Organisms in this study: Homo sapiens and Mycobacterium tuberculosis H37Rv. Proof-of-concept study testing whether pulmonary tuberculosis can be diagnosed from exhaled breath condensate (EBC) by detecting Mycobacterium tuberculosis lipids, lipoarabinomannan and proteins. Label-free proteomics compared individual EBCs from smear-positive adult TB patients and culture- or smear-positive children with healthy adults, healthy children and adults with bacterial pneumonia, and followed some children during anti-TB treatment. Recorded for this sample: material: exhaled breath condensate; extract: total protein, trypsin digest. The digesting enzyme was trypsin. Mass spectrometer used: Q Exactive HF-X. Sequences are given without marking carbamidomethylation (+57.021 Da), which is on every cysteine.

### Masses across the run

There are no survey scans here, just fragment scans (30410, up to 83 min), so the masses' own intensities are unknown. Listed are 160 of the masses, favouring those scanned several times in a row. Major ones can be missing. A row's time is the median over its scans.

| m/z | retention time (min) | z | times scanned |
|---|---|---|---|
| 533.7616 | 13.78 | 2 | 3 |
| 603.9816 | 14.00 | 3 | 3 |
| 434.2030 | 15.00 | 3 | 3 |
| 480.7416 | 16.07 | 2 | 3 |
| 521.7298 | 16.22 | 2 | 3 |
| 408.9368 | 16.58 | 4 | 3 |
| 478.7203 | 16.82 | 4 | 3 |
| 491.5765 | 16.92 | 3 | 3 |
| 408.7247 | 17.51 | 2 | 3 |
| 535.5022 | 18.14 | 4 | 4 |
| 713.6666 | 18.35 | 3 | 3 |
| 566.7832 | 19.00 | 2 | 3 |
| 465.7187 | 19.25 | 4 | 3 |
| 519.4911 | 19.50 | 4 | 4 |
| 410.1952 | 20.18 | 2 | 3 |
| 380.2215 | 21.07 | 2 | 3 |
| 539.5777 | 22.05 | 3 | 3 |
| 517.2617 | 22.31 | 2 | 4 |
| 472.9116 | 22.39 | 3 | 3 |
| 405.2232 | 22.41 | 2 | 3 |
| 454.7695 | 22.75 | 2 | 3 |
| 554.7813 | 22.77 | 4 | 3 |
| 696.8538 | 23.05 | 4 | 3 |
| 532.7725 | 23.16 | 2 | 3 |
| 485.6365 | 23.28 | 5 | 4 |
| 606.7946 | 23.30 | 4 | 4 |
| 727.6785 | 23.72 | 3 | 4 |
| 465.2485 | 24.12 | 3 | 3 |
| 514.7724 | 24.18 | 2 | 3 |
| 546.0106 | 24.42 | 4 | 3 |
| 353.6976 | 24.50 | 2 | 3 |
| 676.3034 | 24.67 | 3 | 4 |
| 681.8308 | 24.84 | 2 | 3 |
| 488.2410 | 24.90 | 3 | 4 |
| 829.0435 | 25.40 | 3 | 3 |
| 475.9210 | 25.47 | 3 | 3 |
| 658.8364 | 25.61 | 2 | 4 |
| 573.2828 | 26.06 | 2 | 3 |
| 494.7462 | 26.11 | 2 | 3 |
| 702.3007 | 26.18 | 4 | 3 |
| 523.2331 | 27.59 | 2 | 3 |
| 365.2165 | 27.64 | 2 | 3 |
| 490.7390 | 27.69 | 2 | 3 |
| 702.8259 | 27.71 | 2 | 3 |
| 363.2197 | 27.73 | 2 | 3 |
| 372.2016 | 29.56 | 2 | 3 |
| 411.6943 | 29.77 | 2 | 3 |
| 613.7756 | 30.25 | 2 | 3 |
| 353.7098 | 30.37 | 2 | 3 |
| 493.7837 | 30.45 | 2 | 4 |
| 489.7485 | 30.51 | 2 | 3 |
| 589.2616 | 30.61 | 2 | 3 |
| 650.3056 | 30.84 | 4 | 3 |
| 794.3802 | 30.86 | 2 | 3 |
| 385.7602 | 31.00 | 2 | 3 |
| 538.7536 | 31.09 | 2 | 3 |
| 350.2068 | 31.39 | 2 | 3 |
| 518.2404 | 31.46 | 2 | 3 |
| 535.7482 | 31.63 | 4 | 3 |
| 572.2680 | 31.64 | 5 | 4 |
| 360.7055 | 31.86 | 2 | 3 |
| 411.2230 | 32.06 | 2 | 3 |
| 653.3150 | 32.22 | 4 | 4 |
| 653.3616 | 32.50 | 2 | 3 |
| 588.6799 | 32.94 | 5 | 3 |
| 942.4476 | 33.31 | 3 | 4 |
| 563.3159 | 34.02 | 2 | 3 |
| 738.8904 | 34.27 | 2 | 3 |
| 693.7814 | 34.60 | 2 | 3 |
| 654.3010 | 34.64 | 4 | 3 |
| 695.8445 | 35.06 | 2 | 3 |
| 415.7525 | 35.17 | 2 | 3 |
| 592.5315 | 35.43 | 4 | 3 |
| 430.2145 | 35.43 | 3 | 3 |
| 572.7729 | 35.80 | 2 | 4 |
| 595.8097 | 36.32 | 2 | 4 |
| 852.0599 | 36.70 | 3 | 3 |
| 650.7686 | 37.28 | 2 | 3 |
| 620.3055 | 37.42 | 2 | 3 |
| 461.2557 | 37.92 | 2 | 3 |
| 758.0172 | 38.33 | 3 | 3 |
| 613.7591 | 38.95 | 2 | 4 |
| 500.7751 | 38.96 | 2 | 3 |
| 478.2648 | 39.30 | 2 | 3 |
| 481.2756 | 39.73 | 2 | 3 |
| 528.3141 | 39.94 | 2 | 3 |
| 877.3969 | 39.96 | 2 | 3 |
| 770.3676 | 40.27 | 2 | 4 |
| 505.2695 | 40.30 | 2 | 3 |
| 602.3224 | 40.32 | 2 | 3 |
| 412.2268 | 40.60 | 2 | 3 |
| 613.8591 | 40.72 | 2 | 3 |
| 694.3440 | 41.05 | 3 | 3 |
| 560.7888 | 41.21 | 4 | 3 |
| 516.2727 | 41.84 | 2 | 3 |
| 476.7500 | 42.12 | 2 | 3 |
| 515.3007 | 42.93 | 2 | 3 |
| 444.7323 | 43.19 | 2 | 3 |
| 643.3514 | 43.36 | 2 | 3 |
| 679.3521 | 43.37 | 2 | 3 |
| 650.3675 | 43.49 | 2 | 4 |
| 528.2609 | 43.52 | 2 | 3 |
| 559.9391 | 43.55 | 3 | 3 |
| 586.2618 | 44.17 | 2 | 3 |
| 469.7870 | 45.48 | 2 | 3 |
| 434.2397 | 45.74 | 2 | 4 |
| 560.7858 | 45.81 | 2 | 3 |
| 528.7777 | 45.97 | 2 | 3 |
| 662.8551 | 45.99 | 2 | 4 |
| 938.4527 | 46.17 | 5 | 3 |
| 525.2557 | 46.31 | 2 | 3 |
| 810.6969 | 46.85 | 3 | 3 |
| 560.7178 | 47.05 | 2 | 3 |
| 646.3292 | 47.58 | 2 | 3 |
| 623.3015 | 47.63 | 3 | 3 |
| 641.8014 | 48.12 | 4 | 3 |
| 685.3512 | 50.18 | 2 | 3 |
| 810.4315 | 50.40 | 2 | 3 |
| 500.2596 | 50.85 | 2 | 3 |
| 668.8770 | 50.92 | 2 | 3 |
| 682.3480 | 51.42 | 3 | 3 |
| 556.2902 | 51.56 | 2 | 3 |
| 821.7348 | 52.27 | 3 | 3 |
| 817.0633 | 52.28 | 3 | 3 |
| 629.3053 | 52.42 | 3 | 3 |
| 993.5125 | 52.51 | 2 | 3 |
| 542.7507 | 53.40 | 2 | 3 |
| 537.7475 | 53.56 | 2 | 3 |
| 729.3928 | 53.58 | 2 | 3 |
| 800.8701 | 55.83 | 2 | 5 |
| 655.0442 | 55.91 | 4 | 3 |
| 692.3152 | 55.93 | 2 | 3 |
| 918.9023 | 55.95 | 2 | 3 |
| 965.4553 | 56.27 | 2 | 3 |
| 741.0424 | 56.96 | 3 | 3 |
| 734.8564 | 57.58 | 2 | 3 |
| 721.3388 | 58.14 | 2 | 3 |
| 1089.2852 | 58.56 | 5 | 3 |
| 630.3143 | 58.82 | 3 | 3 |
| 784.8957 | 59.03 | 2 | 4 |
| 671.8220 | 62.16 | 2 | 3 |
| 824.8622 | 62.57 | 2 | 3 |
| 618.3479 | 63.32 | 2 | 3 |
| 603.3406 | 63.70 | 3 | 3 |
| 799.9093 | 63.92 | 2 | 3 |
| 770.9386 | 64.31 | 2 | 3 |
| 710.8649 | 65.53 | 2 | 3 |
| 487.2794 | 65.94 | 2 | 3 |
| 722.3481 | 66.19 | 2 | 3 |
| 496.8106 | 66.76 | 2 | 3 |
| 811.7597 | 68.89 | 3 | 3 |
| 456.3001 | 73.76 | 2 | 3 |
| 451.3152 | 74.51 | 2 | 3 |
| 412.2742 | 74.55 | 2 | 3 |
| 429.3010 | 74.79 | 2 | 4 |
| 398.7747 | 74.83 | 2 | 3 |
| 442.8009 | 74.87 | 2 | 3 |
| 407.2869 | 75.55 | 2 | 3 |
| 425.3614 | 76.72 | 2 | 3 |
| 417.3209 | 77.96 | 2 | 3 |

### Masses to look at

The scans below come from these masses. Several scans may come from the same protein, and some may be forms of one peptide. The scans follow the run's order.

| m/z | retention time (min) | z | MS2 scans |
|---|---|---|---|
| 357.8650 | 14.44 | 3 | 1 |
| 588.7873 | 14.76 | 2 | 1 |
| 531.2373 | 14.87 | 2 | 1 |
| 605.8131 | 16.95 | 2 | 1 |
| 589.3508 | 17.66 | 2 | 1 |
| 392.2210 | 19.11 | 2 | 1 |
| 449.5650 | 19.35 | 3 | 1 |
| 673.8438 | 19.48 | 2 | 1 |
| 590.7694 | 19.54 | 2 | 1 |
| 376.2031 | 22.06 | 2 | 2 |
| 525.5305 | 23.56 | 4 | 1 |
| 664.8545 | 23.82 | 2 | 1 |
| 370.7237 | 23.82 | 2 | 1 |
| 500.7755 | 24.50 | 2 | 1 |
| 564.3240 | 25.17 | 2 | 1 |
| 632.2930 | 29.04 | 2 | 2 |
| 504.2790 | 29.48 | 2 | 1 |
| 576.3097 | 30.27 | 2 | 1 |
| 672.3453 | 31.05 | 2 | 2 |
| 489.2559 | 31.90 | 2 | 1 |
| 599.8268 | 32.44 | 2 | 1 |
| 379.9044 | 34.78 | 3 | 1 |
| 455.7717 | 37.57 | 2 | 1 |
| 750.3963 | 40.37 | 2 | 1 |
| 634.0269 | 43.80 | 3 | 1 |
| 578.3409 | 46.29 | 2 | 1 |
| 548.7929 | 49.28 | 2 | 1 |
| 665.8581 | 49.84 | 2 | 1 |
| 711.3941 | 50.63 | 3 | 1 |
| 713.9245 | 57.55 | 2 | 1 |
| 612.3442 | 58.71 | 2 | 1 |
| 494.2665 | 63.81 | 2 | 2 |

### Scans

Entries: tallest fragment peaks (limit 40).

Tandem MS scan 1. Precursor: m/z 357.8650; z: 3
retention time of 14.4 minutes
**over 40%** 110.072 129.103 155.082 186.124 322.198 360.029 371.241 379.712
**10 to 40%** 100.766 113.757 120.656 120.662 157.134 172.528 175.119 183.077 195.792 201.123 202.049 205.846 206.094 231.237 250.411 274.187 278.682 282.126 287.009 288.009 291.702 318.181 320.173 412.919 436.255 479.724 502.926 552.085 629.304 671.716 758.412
Suggested sequence: EALDSGKPVR
Estimated probability: 99%
Source protein: Glutamate synthase [NADPH] large chain (gltB, P96218)
Labelled peaks: y1+ = 175.119; b2-H2O+ = 183.077; y3++ = 186.124; y2+ = 274.187; y5++ = 278.682; y6++ = 322.198; y3+ = 371.241; y7++ = 379.712; y8++ = 436.255; y7+ = 758.412

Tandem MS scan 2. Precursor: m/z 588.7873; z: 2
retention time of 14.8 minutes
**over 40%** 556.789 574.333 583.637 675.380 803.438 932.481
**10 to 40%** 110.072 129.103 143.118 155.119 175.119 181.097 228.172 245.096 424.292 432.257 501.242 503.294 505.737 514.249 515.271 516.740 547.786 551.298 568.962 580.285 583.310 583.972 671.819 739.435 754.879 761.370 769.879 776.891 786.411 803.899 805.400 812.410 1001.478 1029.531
Suggested sequence: M(+15.99)PEQTAAAVSR
Estimated probability: 99%
Source protein: Lipoprotein LpqB (lpqB, P9WK37)
Labelled peaks: y1+ = 175.119; b2-CH4SO+ = 181.097; b2+ = 245.096; y4+ = 432.257; y5+ = 503.294; y10++ = 515.271; precursor-CH4SO++ = 556.789; y6+ = 574.333; y7+ = 675.380; y8-NH3+ = 786.411; y8+ = 803.438; y9+ = 932.481; y10+ = 1029.531

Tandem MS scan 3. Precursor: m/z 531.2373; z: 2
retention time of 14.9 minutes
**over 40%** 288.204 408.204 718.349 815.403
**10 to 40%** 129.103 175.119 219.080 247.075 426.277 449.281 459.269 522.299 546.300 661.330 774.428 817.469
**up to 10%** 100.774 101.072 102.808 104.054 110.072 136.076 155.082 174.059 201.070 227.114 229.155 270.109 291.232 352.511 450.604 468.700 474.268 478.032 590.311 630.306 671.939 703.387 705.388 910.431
Suggested sequence: MDPGDSGQVR
Estimated probability: 99%
Source protein: Conserved protein (Rv1232c, O86315)
Labelled peaks: Q immonium = 101.072; M immonium = 104.054; int PG = 155.082; y1+ = 175.119; a2+ = 219.080; b2+ = 247.075; int DPG = 270.109; y8++ = 408.204; y4+ = 459.269; y5+ = 546.300; y6+ = 661.330; y7+ = 718.349; y8+ = 815.403

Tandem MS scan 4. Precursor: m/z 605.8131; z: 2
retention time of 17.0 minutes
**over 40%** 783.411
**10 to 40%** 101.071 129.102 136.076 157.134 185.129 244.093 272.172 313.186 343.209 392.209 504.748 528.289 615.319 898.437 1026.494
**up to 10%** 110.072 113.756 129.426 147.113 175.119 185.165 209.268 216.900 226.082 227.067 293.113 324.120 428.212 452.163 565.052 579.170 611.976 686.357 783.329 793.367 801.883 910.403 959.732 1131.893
Suggested sequence: AIQDPASGQPAR
Estimated probability: 99%
Source protein: Lipoprotein LpqB (lpqB, P9WK37)
Labelled peaks: Q immonium = 101.071; a2+ = 157.134; y1+ = 175.119; b2+ = 185.129; int QD = 244.093; b3+ = 313.186; y3+ = 343.209; y8++ = 392.209; b4+ = 428.212; y10-H2O++ = 504.748; y5+ = 528.289; y6+ = 615.319; y7+ = 686.357; y8+ = 783.411; y9+ = 898.437; y10+ = 1026.494

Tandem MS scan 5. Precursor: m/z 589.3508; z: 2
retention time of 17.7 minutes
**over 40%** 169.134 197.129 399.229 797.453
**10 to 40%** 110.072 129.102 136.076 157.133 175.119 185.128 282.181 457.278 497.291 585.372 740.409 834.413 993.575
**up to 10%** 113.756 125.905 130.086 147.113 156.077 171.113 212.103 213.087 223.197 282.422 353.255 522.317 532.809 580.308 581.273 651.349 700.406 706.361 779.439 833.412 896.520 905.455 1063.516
Suggested sequence: LAPVPDKPAAAK
Estimated probability: 99%
Source protein: Possible transmembrane protein (Rv0426c, P96272)
Labelled peaks: y1-H2O+ = 129.102; y1-NH3+ = 130.086; y1+ = 147.113; a2+ = 157.133; int PV-CO = 169.134; b2+ = 185.128; int PV = 197.129; int PD = 213.087; b3+ = 282.181; y8++ = 399.229; y5+ = 457.278; y10++ = 497.291; y11++ = 532.809; int PDKPAA = 580.308; y6+ = 585.372; y7+ = 700.406; y8-H2O+ = 779.439; y8+ = 797.453; y9+ = 896.520; y10+ = 993.575

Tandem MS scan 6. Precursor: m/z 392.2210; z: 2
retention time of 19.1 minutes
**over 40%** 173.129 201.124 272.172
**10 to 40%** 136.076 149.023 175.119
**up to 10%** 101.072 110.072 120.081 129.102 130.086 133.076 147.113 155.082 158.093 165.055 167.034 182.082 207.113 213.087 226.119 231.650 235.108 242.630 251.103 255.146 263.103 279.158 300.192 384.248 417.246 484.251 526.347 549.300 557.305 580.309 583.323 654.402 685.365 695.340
Suggested sequence: TVVPDPR
Estimated probability: 90%
Source protein: Lipoprotein LpqB (lpqB, P9WK37)
Labelled peaks: y1-NH3+ = 158.093; a2+ = 173.129; y1+ = 175.119; b2+ = 201.124; int PD = 213.087; y4++ = 242.630; y2-NH3+ = 255.146; y2+ = 272.172; b3+ = 300.192; y4+ = 484.251; y5+ = 583.323

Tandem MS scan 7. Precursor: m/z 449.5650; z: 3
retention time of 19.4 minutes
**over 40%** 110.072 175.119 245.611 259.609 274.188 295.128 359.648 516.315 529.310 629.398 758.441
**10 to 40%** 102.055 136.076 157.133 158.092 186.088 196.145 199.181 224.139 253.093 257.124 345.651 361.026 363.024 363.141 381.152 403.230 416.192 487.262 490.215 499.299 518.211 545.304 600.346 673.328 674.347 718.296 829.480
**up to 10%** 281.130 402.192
Suggested sequence: HDQHAEIIEVR
Estimated probability: 99%
Source protein: Uncharacterized protein Rv2302 (Rv2302, P9WLD5)
Labelled peaks: E immonium = 102.055; H immonium = 110.072; y1-NH3+ = 158.092; y1+ = 175.119; b2+ = 253.093; b4++ = 259.609; y2+ = 274.188; b5++ = 295.128; b6++ = 359.648; b3-H2O+ = 363.141; b3+ = 381.152; y3+ = 403.230; b7++ = 416.192; a4+ = 490.215; y4+ = 516.315; b4+ = 518.211; y5+ = 629.398; b6+ = 718.296; y6+ = 758.441; y7+ = 829.480

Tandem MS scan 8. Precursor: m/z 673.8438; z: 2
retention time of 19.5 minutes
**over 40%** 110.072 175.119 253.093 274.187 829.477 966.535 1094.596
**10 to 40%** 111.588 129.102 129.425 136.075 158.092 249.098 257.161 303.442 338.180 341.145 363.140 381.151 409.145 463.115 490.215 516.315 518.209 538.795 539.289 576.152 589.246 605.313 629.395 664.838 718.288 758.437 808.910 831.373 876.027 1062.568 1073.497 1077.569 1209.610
The same neutral mass as scan 7, at another charge and at about the same time. Shared peaks include that scan's b4+, b6+, y1+, y2+, y4+, y5+, y6+ and y7+.
Suggested sequence: HDQHAEIIEVR
Estimated probability: 99%
Source protein: Uncharacterized protein Rv2302 (Rv2302, P9WLD5)
Labelled peaks: H immonium = 110.072; y1-NH3+ = 158.092; y1+ = 175.119; b2+ = 253.093; y2-NH3+ = 257.161; y2+ = 274.187; b3-H2O+ = 363.140; b3+ = 381.151; a4+ = 490.215; y4+ = 516.315; b4+ = 518.209; y9-H2O++ = 538.795; y9-NH3++ = 539.289; b5+ = 589.246; y10++ = 605.313; y5+ = 629.395; precursor-H2O++ = 664.838; b6+ = 718.288; y6+ = 758.437; y7+ = 829.477; b7+ = 831.373; y8+ = 966.535; b9+ = 1073.497; y9-NH3+ = 1077.569; y9+ = 1094.596; y10+ = 1209.610

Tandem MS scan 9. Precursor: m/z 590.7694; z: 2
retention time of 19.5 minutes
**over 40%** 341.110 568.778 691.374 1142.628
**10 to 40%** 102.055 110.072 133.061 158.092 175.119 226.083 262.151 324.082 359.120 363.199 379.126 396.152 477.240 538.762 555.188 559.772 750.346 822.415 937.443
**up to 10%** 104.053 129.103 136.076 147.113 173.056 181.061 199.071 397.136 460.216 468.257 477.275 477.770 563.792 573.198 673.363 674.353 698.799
Suggested sequence: ENDMTLNTSR
Estimated probability: 99%
Source protein: Proline-rich 28 kDa antigen (mtc28, P9WIM9)
Labelled peaks: a1+ = 102.055; M immonium = 104.053; y1-NH3+ = 158.092; y1+ = 175.119; b2-H2O+ = 226.083; y2+ = 262.151; b3-H2O+ = 341.110; b3+ = 359.120; y3+ = 363.199; y4-NH3+ = 460.216; y4+ = 477.240; b5-H2O+ = 573.198; y6-H2O+ = 673.363; y6-NH3+ = 674.353; y6+ = 691.374; y7+ = 822.415; y8+ = 937.443

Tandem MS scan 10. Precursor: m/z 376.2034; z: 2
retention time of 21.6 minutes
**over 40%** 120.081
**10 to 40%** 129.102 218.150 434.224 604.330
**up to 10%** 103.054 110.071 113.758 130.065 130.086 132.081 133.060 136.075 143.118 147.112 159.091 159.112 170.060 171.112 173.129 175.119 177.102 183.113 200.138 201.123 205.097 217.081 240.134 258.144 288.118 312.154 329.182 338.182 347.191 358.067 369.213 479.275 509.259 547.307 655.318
Suggested sequence: FGISEAK
Estimated probability: 95%
Source protein: Enoyl-CoA hydratase EchA19 (echA19, O53561)
Labelled peaks: F immonium = 120.081; y1-H2O+ = 129.102; y1-NH3+ = 130.086; int GI-CO = 143.118; y1+ = 147.112; int GI = 171.112; a2+ = 177.102; y2-H2O+ = 200.138; y2-NH3+ = 201.123; b2+ = 205.097; int SE = 217.081; y2+ = 218.150; int GIS-H2O = 240.134; int GIS = 258.144; int SEA = 288.118; y3-H2O+ = 329.182; y3+ = 347.191; y4+ = 434.224; y5+ = 547.307; y6+ = 604.330

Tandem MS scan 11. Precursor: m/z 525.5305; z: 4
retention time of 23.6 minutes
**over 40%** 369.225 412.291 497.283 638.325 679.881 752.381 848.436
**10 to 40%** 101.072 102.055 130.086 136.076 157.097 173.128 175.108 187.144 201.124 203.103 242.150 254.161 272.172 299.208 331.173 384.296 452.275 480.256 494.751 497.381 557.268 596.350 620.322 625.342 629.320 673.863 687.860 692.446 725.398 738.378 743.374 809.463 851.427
Suggested sequence: SSRPEPSPRPPSVEVQPRP
Estimated probability: 99%
Source protein: Cell wall synthesis protein CwsA (cwsA, P9WJF2)
Labelled peaks: Q immonium = 101.072; E immonium = 102.055; y2-H2O+ = 254.161; y2+ = 272.172; b3+ = 331.173; y3+ = 369.225; y4-NH3+ = 480.256; y4+ = 497.283; b5+ = 557.268; y5+ = 596.350; b12-H2O++ = 629.320; b12++ = 638.325; y12++ = 679.881; b13++ = 687.860; y6+ = 725.398; b14-H2O++ = 743.374; b14++ = 752.381

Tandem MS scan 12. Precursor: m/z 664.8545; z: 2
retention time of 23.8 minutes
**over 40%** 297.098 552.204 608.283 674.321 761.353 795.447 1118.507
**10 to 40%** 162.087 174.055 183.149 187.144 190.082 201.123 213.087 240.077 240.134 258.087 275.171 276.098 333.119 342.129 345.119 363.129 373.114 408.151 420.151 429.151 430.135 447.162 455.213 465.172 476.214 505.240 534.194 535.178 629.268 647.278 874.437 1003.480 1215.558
Suggested sequence: TIATM(+15.99)PQAPAGVR
Estimated probability: 60%
Next best: anything else, 40%
Source protein: Uncharacterized protein Rv1480 (Rv1480, P9WLX5), if the peptide is right
Labelled peaks: a2+ = 187.144; y8+ = 795.447
Likely co-fragmented peptide: LPDELSGGEQQR, 2+, precursor 664.83. Ions: b4+ = 455.213; y6+ = 674.321; y7+ = 761.353; y8+ = 874.437; y9+ = 1003.480; y10+ = 1118.507; y11+ = 1215.558

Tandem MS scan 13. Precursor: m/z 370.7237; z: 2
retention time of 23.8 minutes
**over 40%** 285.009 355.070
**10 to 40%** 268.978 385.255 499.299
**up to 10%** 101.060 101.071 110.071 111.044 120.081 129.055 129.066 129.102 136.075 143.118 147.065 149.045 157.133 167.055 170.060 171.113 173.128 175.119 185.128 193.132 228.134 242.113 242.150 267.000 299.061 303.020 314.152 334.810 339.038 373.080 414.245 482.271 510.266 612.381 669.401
Suggested sequence: AGINPLR
Estimated probability: 99%
Source protein: Histidine--tRNA ligase (hisS, P9WFV5)
Labelled peaks: a2+ = 101.071; b2+ = 129.066; y1+ = 175.119; b3+ = 242.150; y3+ = 385.255; y4-NH3+ = 482.271; y4+ = 499.299; y5+ = 612.381; y6+ = 669.401

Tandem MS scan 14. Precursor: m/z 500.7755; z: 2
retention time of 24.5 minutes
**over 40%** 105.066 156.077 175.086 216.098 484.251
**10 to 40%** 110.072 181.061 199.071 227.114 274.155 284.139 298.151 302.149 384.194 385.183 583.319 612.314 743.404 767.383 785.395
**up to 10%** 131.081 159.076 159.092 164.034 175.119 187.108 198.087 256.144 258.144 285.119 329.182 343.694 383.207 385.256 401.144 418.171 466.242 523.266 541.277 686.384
Suggested sequence: SAVGPVDVTR
Estimated probability: 65%
Next best: anything else, 35%
Source protein: Cell wall synthesis protein CwsA (cwsA, P9WJF2), if the peptide is right
Labelled peaks: a2+ = 131.081; b2+ = 159.076; y1+ = 175.119; b3+ = 258.144; y6++ = 343.694; y6+ = 686.384; y7+ = 743.404

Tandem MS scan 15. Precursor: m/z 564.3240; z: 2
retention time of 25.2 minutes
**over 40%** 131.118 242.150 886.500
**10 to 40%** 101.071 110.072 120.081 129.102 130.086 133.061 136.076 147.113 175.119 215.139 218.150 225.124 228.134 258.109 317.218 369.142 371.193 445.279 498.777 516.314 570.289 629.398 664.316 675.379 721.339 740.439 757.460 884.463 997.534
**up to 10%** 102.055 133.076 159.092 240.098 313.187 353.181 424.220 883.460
Suggested sequence: LQEQLAQVAK
Estimated probability: 99%
Source protein: Phospho-2-dehydro-3-deoxyheptonate aldolase AroG (aroG, O53512)
Labelled peaks: Q immonium = 101.071; E immonium = 102.055; y1-H2O+ = 129.102; y1-NH3+ = 130.086; y1+ = 147.113; y2+ = 218.150; b2-NH3+ = 225.124; int QV = 228.134; int QE-H2O = 240.098; b2+ = 242.150; int QE = 258.109; int QLA = 313.187; y3+ = 317.218; b3-H2O+ = 353.181; b3+ = 371.193; y4+ = 445.279; y9-H2O++ = 498.777; y5+ = 516.314; y6+ = 629.398; y7+ = 757.460; y8+ = 886.500; y9-NH3+ = 997.534

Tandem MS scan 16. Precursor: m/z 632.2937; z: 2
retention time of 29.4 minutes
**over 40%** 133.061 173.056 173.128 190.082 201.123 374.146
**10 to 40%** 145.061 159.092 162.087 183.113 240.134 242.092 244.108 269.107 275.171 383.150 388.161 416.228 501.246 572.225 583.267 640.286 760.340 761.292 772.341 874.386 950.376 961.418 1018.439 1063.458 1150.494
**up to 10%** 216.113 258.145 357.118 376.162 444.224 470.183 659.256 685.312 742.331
Suggested sequence: unidentified

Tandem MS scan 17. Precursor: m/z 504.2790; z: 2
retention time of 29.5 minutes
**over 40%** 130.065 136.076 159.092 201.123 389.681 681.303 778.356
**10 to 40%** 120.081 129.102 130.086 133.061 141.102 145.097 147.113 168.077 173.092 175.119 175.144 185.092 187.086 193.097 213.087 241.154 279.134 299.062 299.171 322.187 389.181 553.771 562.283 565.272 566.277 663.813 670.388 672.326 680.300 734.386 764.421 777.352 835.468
Suggested sequence: TAALNNYIK
Estimated probability: 90%
Source protein: Glutamate synthase [NADPH] large chain (gltB, P96218)
Labelled peaks: y1-H2O+ = 129.102; y1-NH3+ = 130.086; Y immonium = 136.076; a2+ = 145.097; y1+ = 147.113; b2+ = 173.092; y6+ = 764.421; y7+ = 835.468

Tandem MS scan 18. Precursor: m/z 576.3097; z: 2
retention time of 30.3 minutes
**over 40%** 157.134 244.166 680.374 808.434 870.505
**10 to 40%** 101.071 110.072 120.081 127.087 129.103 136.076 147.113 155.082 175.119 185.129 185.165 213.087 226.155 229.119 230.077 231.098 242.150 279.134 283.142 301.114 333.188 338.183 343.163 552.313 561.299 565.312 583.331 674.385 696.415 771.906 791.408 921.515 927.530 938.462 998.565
Suggested sequence: ETIQQTLYR
Estimated probability: 90%
Source protein: Uncharacterized protein Rv0502 (Rv0502, P9WKT1)
Labelled peaks: Q immonium = 101.071; Y immonium = 136.076; y1+ = 175.119; b2-H2O+ = 213.087; b2+ = 231.098; y2+ = 338.183; y4+ = 552.313; y5+ = 680.374; y6-NH3+ = 791.408; y6+ = 808.434; y7+ = 921.515
Likely co-fragmented peptide: GPAGPVLVEASR, 2+, precursor 576.82. Ions: b2+ = 155.082; b4+ = 283.142; y3+ = 333.188; y5+ = 561.299; y6+ = 674.385; y8+ = 870.505; y9+ = 927.530; y10+ = 998.565

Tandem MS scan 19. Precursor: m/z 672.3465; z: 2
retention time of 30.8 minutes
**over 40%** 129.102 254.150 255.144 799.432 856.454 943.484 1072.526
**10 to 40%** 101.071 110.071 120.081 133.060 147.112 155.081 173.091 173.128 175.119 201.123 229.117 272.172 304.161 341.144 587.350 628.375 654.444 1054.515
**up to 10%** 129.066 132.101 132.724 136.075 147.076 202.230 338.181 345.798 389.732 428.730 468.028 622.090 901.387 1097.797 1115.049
Suggested sequence: ATVESGPDALVER
Estimated probability: 99%
Source protein: Enoyl-CoA hydratase EchA19 (echA19, O53561)
Labelled peaks: b2-H2O+ = 155.081; b2+ = 173.091; int TV-CO = 173.128; y1+ = 175.119; int TV = 201.123; int VE = 229.117; b3-H2O+ = 254.150; y2+ = 304.161; int GPDA = 341.144; y8++ = 428.730; y5+ = 587.350; y7+ = 799.432; y8+ = 856.454; y9+ = 943.484; y10-H2O+ = 1054.515; y10+ = 1072.526

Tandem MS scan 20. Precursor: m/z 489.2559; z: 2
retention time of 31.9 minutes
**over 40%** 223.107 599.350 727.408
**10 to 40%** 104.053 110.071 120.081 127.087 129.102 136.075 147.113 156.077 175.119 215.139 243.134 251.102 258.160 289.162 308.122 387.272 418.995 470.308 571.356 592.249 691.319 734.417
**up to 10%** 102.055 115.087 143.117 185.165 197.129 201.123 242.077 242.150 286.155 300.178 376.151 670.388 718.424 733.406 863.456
Suggested sequence: SYGAPDVLR
Estimated probability: 99%
Source protein: Conserved protein (Rv1059, O53407)
Labelled peaks: Y immonium = 136.075; y1+ = 175.119; a2+ = 223.107; b2+ = 251.102; y5++ = 300.178; b3+ = 308.122; y3+ = 387.272; y5+ = 599.350; y6+ = 670.388; y7+ = 727.408

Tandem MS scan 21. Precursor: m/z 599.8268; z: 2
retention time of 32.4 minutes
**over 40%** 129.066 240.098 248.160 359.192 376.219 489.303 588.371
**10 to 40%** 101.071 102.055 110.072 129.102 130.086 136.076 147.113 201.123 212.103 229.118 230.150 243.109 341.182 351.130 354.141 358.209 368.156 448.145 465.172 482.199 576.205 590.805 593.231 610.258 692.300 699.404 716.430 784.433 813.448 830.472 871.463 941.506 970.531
Suggested sequence: VEVSGVENIPR
Estimated probability: 70%
Next best: anything else, 30%
Source protein: Uncharacterized protein Rv0502 (Rv0502, P9WKT1), if the peptide is right
Labelled peaks: E immonium = 102.055; a2+ = 201.123; b2+ = 229.118; y7+ = 784.433; y8+ = 871.463; y9+ = 970.531

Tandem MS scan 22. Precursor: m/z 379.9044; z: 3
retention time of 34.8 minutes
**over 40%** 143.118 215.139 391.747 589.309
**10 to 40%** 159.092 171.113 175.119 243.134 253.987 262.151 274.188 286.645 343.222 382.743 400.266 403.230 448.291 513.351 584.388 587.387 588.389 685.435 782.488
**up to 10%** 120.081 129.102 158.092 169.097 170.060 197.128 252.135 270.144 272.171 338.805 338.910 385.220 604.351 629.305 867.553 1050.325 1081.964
Suggested sequence: LEIPTAIKPR
Estimated probability: 99%
Source protein: Phosphoserine aminotransferase (serC, P9WQ73)
Labelled peaks: y1-NH3+ = 158.092; y1+ = 175.119; a2+ = 215.139; b2+ = 243.134; int PTA-H2O = 252.135; int PTA = 270.144; y2+ = 272.171; y6++ = 343.222; y7-H2O++ = 382.743; y7++ = 391.747; y3+ = 400.266; y8++ = 448.291; y4+ = 513.351; y5+ = 584.388; y6+ = 685.435; y7+ = 782.488

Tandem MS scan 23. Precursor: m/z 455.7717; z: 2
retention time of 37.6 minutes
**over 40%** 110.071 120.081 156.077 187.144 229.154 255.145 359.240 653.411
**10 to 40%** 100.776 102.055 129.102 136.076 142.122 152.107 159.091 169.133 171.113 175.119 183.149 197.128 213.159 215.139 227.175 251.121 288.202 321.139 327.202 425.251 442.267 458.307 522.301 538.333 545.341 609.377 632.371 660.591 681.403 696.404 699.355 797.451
Suggested sequence: LTSALGIVH
Estimated probability: 99%
Source protein: Glutamate synthase [NADPH] large chain (gltB, P96218)
Labelled peaks: H immonium = 110.071; y1+ = 156.077; a2+ = 187.144; b2-H2O+ = 197.128; b2+ = 215.139; y2+ = 255.145; y4+ = 425.251; y5+ = 538.333; y6+ = 609.377; y7+ = 696.404; y8+ = 797.451

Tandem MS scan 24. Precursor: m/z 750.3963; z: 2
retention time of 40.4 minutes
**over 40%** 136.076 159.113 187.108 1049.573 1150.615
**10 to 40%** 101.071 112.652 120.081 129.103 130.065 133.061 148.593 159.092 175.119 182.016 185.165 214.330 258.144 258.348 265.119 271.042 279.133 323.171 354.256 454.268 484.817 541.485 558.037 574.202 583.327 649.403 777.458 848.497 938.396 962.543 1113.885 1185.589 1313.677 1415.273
Suggested sequence: SVYTSNAQLVVYR
Estimated probability: 99%
Source protein: Proline-rich 28 kDa antigen (mtc28, P9WIM9)
Labelled peaks: Q immonium = 101.071; Y immonium = 136.076; a2+ = 159.113; y1+ = 175.119; b2+ = 187.108; int YT = 265.119; y5+ = 649.403; y6+ = 777.458; y7+ = 848.497; y8+ = 962.543; y9+ = 1049.573; y10+ = 1150.615; y11+ = 1313.677

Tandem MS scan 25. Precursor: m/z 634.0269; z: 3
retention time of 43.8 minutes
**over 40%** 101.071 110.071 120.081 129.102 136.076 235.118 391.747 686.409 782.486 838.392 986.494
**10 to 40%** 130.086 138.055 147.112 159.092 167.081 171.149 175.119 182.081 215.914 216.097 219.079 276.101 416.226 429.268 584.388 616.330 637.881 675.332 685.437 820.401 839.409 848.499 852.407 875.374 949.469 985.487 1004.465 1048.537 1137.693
Against scan 22, the neutral mass is about 762.37 Da heavier. Shared peaks include scan 22's y1+, y5+, y6+, y7+ and y7++.
Suggested sequence: ADQLTPHLEIPTAIKPR
Estimated probability: 90%
Source protein: Phosphoserine aminotransferase (serC, P9WQ73)
Labelled peaks: Q immonium = 101.071; H immonium = 110.071; y1+ = 175.119; y7++ = 391.747; y5+ = 584.388; y11++ = 637.881; y6+ = 685.437; y12++ = 686.409; y7+ = 782.486; y15-H2O++ = 848.499; y10+ = 1137.693

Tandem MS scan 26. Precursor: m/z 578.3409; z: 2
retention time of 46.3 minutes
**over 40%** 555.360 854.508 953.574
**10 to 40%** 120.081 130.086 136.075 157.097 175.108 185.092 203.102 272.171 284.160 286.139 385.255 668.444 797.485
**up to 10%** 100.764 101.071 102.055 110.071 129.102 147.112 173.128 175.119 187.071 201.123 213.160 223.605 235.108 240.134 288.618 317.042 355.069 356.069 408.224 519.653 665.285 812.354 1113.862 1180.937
Suggested sequence: TTVGEIGILPR
Estimated probability: 99%
Source protein: ATP synthase epsilon chain (atpC, P9WPV1)
Labelled peaks: E immonium = 102.055; int VG-CO = 129.102; int VG = 157.097; int TV-CO = 173.128; a2+ = 175.108; y1+ = 175.119; b2-H2O+ = 185.092; int GE = 187.071; int TV = 201.123; b2+ = 203.102; y2+ = 272.171; b3-H2O+ = 284.160; int VGE = 286.139; y3+ = 385.255; y5+ = 555.360; y6+ = 668.444; y7+ = 797.485; y8+ = 854.508; y9+ = 953.574

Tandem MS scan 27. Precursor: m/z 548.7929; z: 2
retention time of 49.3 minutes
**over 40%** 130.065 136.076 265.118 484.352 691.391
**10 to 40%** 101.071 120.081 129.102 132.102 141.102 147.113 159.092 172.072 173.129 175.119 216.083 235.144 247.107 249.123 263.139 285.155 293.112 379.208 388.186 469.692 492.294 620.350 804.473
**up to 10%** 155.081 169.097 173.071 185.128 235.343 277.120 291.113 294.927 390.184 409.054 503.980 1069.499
Suggested sequence: EYLAQLGFR
Estimated probability: 99%
Source protein: Glutamate synthase [NADPH] large chain (gltB, P96218)
Labelled peaks: Q immonium = 101.071; F immonium = 120.081; Y immonium = 136.076; y1+ = 175.119; int LA = 185.128; a2+ = 265.118; b2+ = 293.112; y3+ = 379.208; b3-H2O+ = 388.186; y4+ = 492.294; y5+ = 620.350; y6+ = 691.391; y7+ = 804.473

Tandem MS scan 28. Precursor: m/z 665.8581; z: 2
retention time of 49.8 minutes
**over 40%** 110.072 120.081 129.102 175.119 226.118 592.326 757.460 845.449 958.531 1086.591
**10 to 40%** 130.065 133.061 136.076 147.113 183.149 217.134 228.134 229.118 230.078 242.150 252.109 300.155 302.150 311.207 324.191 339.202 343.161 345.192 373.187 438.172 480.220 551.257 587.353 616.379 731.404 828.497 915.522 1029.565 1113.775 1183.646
Suggested sequence: FPGAINDLQLSR
Estimated probability: 99%
Source protein: Lipoprotein LpqB (lpqB, P9WK37)
Labelled peaks: F immonium = 120.081; y1+ = 175.119; a2+ = 217.134; int PGA = 226.118; int IN = 228.134; int DL = 229.118; int ND = 230.078; int LQ = 242.150; b3+ = 302.150; int PGAI = 339.202; int IND = 343.161; a4+ = 345.192; b4+ = 373.187; y11++ = 592.326; y5+ = 616.379; y6+ = 731.404; y7+ = 845.449; y8+ = 958.531; y9+ = 1029.565; y10+ = 1086.591; y11+ = 1183.646

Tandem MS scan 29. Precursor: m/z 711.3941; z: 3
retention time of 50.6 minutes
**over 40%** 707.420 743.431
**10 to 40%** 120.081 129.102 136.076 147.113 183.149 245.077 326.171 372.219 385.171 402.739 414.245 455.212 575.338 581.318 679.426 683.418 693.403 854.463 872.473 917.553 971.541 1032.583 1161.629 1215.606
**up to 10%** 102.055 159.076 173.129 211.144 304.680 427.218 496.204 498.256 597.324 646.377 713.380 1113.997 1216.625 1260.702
Suggested sequence: TGVRPPVPLDEVEPASEIVK
Estimated probability: 99%
Source protein: Glutamate synthase [NADPH] large chain (gltB, P96218)
Labelled peaks: E immonium = 102.055; y1-H2O+ = 129.102; y1+ = 147.113; b2+ = 159.076; int PL-CO = 183.149; int PL = 211.144; int DE = 245.077; b6++ = 304.680; int PLD = 326.171; y7++ = 372.219; int EPAS = 385.171; b8++ = 402.739; b4+ = 414.245; int PLDE = 455.212; int PASEI = 498.256; y5+ = 575.338; b11++ = 581.318; int PASEIV = 597.324; y6+ = 646.377; a7+ = 679.426; b7+ = 707.420; y13++ = 713.380; y7+ = 743.431; y8-H2O+ = 854.463; y8+ = 872.473; b9+ = 917.553; y9+ = 971.541; b10+ = 1032.583; b11+ = 1161.629; y11+ = 1215.606; b12+ = 1260.702

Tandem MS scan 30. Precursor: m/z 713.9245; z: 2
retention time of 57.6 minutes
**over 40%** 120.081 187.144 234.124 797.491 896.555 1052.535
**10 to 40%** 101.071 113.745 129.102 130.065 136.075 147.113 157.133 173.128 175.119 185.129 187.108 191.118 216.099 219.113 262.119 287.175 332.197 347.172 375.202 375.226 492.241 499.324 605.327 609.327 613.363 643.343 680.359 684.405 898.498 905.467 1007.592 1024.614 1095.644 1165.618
Suggested sequence: IAFAQVIANPVGVK
Estimated probability: 99%
Source protein: Phospho-2-dehydro-3-deoxyheptonate aldolase AroG (aroG, O53512)
Labelled peaks: Q immonium = 101.071; F immonium = 120.081; y1-H2O+ = 129.102; y1+ = 147.113; a2+ = 157.133; b2+ = 185.129; int AF-CO = 191.118; int AF = 219.113; b3+ = 332.197; int FAQ = 347.172; y5+ = 499.324; y6+ = 613.363; y7+ = 684.405; y8+ = 797.491; y9+ = 896.555; y10-NH3+ = 1007.592; y10+ = 1024.614; y11+ = 1095.644

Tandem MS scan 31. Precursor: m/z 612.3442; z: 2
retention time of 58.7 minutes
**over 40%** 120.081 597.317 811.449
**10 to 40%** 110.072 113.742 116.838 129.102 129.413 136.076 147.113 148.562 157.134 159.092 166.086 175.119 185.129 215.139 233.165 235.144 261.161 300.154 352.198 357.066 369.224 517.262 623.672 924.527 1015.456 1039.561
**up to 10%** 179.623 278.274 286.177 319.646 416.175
Suggested sequence: ALDITLPMPPR
Estimated probability: 99%
Source protein: Proline-rich 28 kDa antigen (mtc28, P9WIM9)
Labelled peaks: a2+ = 157.134; y1+ = 175.119; b2+ = 185.129; int IT = 215.139; b3+ = 300.154; y3-NH3+ = 352.198; y3+ = 369.224; y5+ = 597.317; y7+ = 811.449; y8+ = 924.527; y9+ = 1039.561

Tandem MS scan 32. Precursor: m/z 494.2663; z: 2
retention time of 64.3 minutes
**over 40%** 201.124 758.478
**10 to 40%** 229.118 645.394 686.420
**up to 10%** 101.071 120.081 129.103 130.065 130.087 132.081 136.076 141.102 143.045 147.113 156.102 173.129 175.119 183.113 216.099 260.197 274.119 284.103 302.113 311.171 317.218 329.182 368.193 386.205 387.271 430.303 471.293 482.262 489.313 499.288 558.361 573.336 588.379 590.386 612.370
Suggested sequence: DWLADIVR
Estimated probability: 60%
Next best: anything else, 40%
Source protein: Uncharacterized protein Rv1480 (Rv1480, P9WLX5), if the peptide is right
Labelled peaks: y1+ = 175.119; a2+ = 274.119; b2-H2O+ = 284.103; b2+ = 302.113; y3+ = 387.271; y5+ = 573.336; y6+ = 686.420

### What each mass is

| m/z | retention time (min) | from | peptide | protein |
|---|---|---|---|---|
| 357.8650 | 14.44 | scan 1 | EALDSGKPVR | gltB |
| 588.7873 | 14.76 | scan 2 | M(+15.99)PEQTAAAVSR | lpqB |
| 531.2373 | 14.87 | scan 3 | MDPGDSGQVR | Conserved protein (O86315) |
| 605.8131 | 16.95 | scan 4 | AIQDPASGQPAR | lpqB |
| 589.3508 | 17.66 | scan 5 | LAPVPDKPAAAK | Possible transmembrane protein (P96272) |
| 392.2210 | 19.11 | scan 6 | TVVPDPR | lpqB |
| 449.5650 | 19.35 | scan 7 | HDQHAEIIEVR | Rv2302 |
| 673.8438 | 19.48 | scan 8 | HDQHAEIIEVR | Rv2302 |
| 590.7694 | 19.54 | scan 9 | ENDMTLNTSR | mtc28 |
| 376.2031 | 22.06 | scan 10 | FGISEAK | echA19 |
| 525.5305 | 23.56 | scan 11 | SSRPEPSPRPPSVEVQPRP | cwsA |
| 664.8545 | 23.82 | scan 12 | TIATM(+15.99)PQAPAGVR (uncertain) | Rv1480, if the peptide is right |
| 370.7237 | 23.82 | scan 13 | AGINPLR | hisS |
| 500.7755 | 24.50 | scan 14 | SAVGPVDVTR (uncertain) | cwsA, if the peptide is right |
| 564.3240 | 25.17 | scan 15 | LQEQLAQVAK | aroG |
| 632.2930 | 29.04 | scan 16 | unknown | - |
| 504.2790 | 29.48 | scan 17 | TAALNNYIK | gltB |
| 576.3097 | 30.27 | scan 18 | ETIQQTLYR | Rv0502 |
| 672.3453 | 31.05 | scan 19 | ATVESGPDALVER | echA19 |
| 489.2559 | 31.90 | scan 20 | SYGAPDVLR | Conserved protein (O53407) |
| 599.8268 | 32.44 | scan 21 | VEVSGVENIPR (uncertain) | Rv0502, if the peptide is right |
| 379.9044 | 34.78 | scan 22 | LEIPTAIKPR | serC |
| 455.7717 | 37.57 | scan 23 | LTSALGIVH | gltB |
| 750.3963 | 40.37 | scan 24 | SVYTSNAQLVVYR | mtc28 |
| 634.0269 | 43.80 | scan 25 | ADQLTPHLEIPTAIKPR | serC |
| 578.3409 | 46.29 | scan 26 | TTVGEIGILPR | atpC |
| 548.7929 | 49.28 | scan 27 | EYLAQLGFR | gltB |
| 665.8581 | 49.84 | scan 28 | FPGAINDLQLSR | lpqB |
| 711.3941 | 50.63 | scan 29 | TGVRPPVPLDEVEPASEIVK | gltB |
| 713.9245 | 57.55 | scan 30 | IAFAQVIANPVGVK | aroG |
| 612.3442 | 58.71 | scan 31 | ALDITLPMPPR | mtc28 |
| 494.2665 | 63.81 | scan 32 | DWLADIVR (uncertain) | Rv1480, if the peptide is right |

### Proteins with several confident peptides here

- Scans 1, 17, 23, 27 and 29: 5 peptides of Glutamate synthase [NADPH] large chain (gltB, P96218). These scans cover residues 218-226, 716-724, 866-885, 1182-1190 and 1258-1267 of its 1527 residues.
- Scans 2, 4, 6 and 28: 4 peptides of Lipoprotein LpqB (lpqB, P9WK37). These scans cover residues 182-188, 347-357, 420-431 and 443-454 of its 587 residues.
- Scans 9, 24 and 31: 3 peptides of Proline-rich 28 kDa antigen (mtc28, P9WIM9). These scans cover residues 127-137, 160-172 and 220-229 of its 310 residues.
- Scans 10 and 19: 2 peptides of Enoyl-CoA hydratase EchA19 (echA19, O53561). These scans cover residues 2-14 and 136-142 of its 266 residues.
- Scans 15 and 30: 2 peptides of Phospho-2-dehydro-3-deoxyheptonate aldolase AroG (aroG, O53512). These scans cover residues 67-76 and 293-306 of its 462 residues.
- Scans 22 and 25: 2 peptides of Phosphoserine aminotransferase (serC, P9WQ73). These scans cover residues 2-18 of its 376 residues.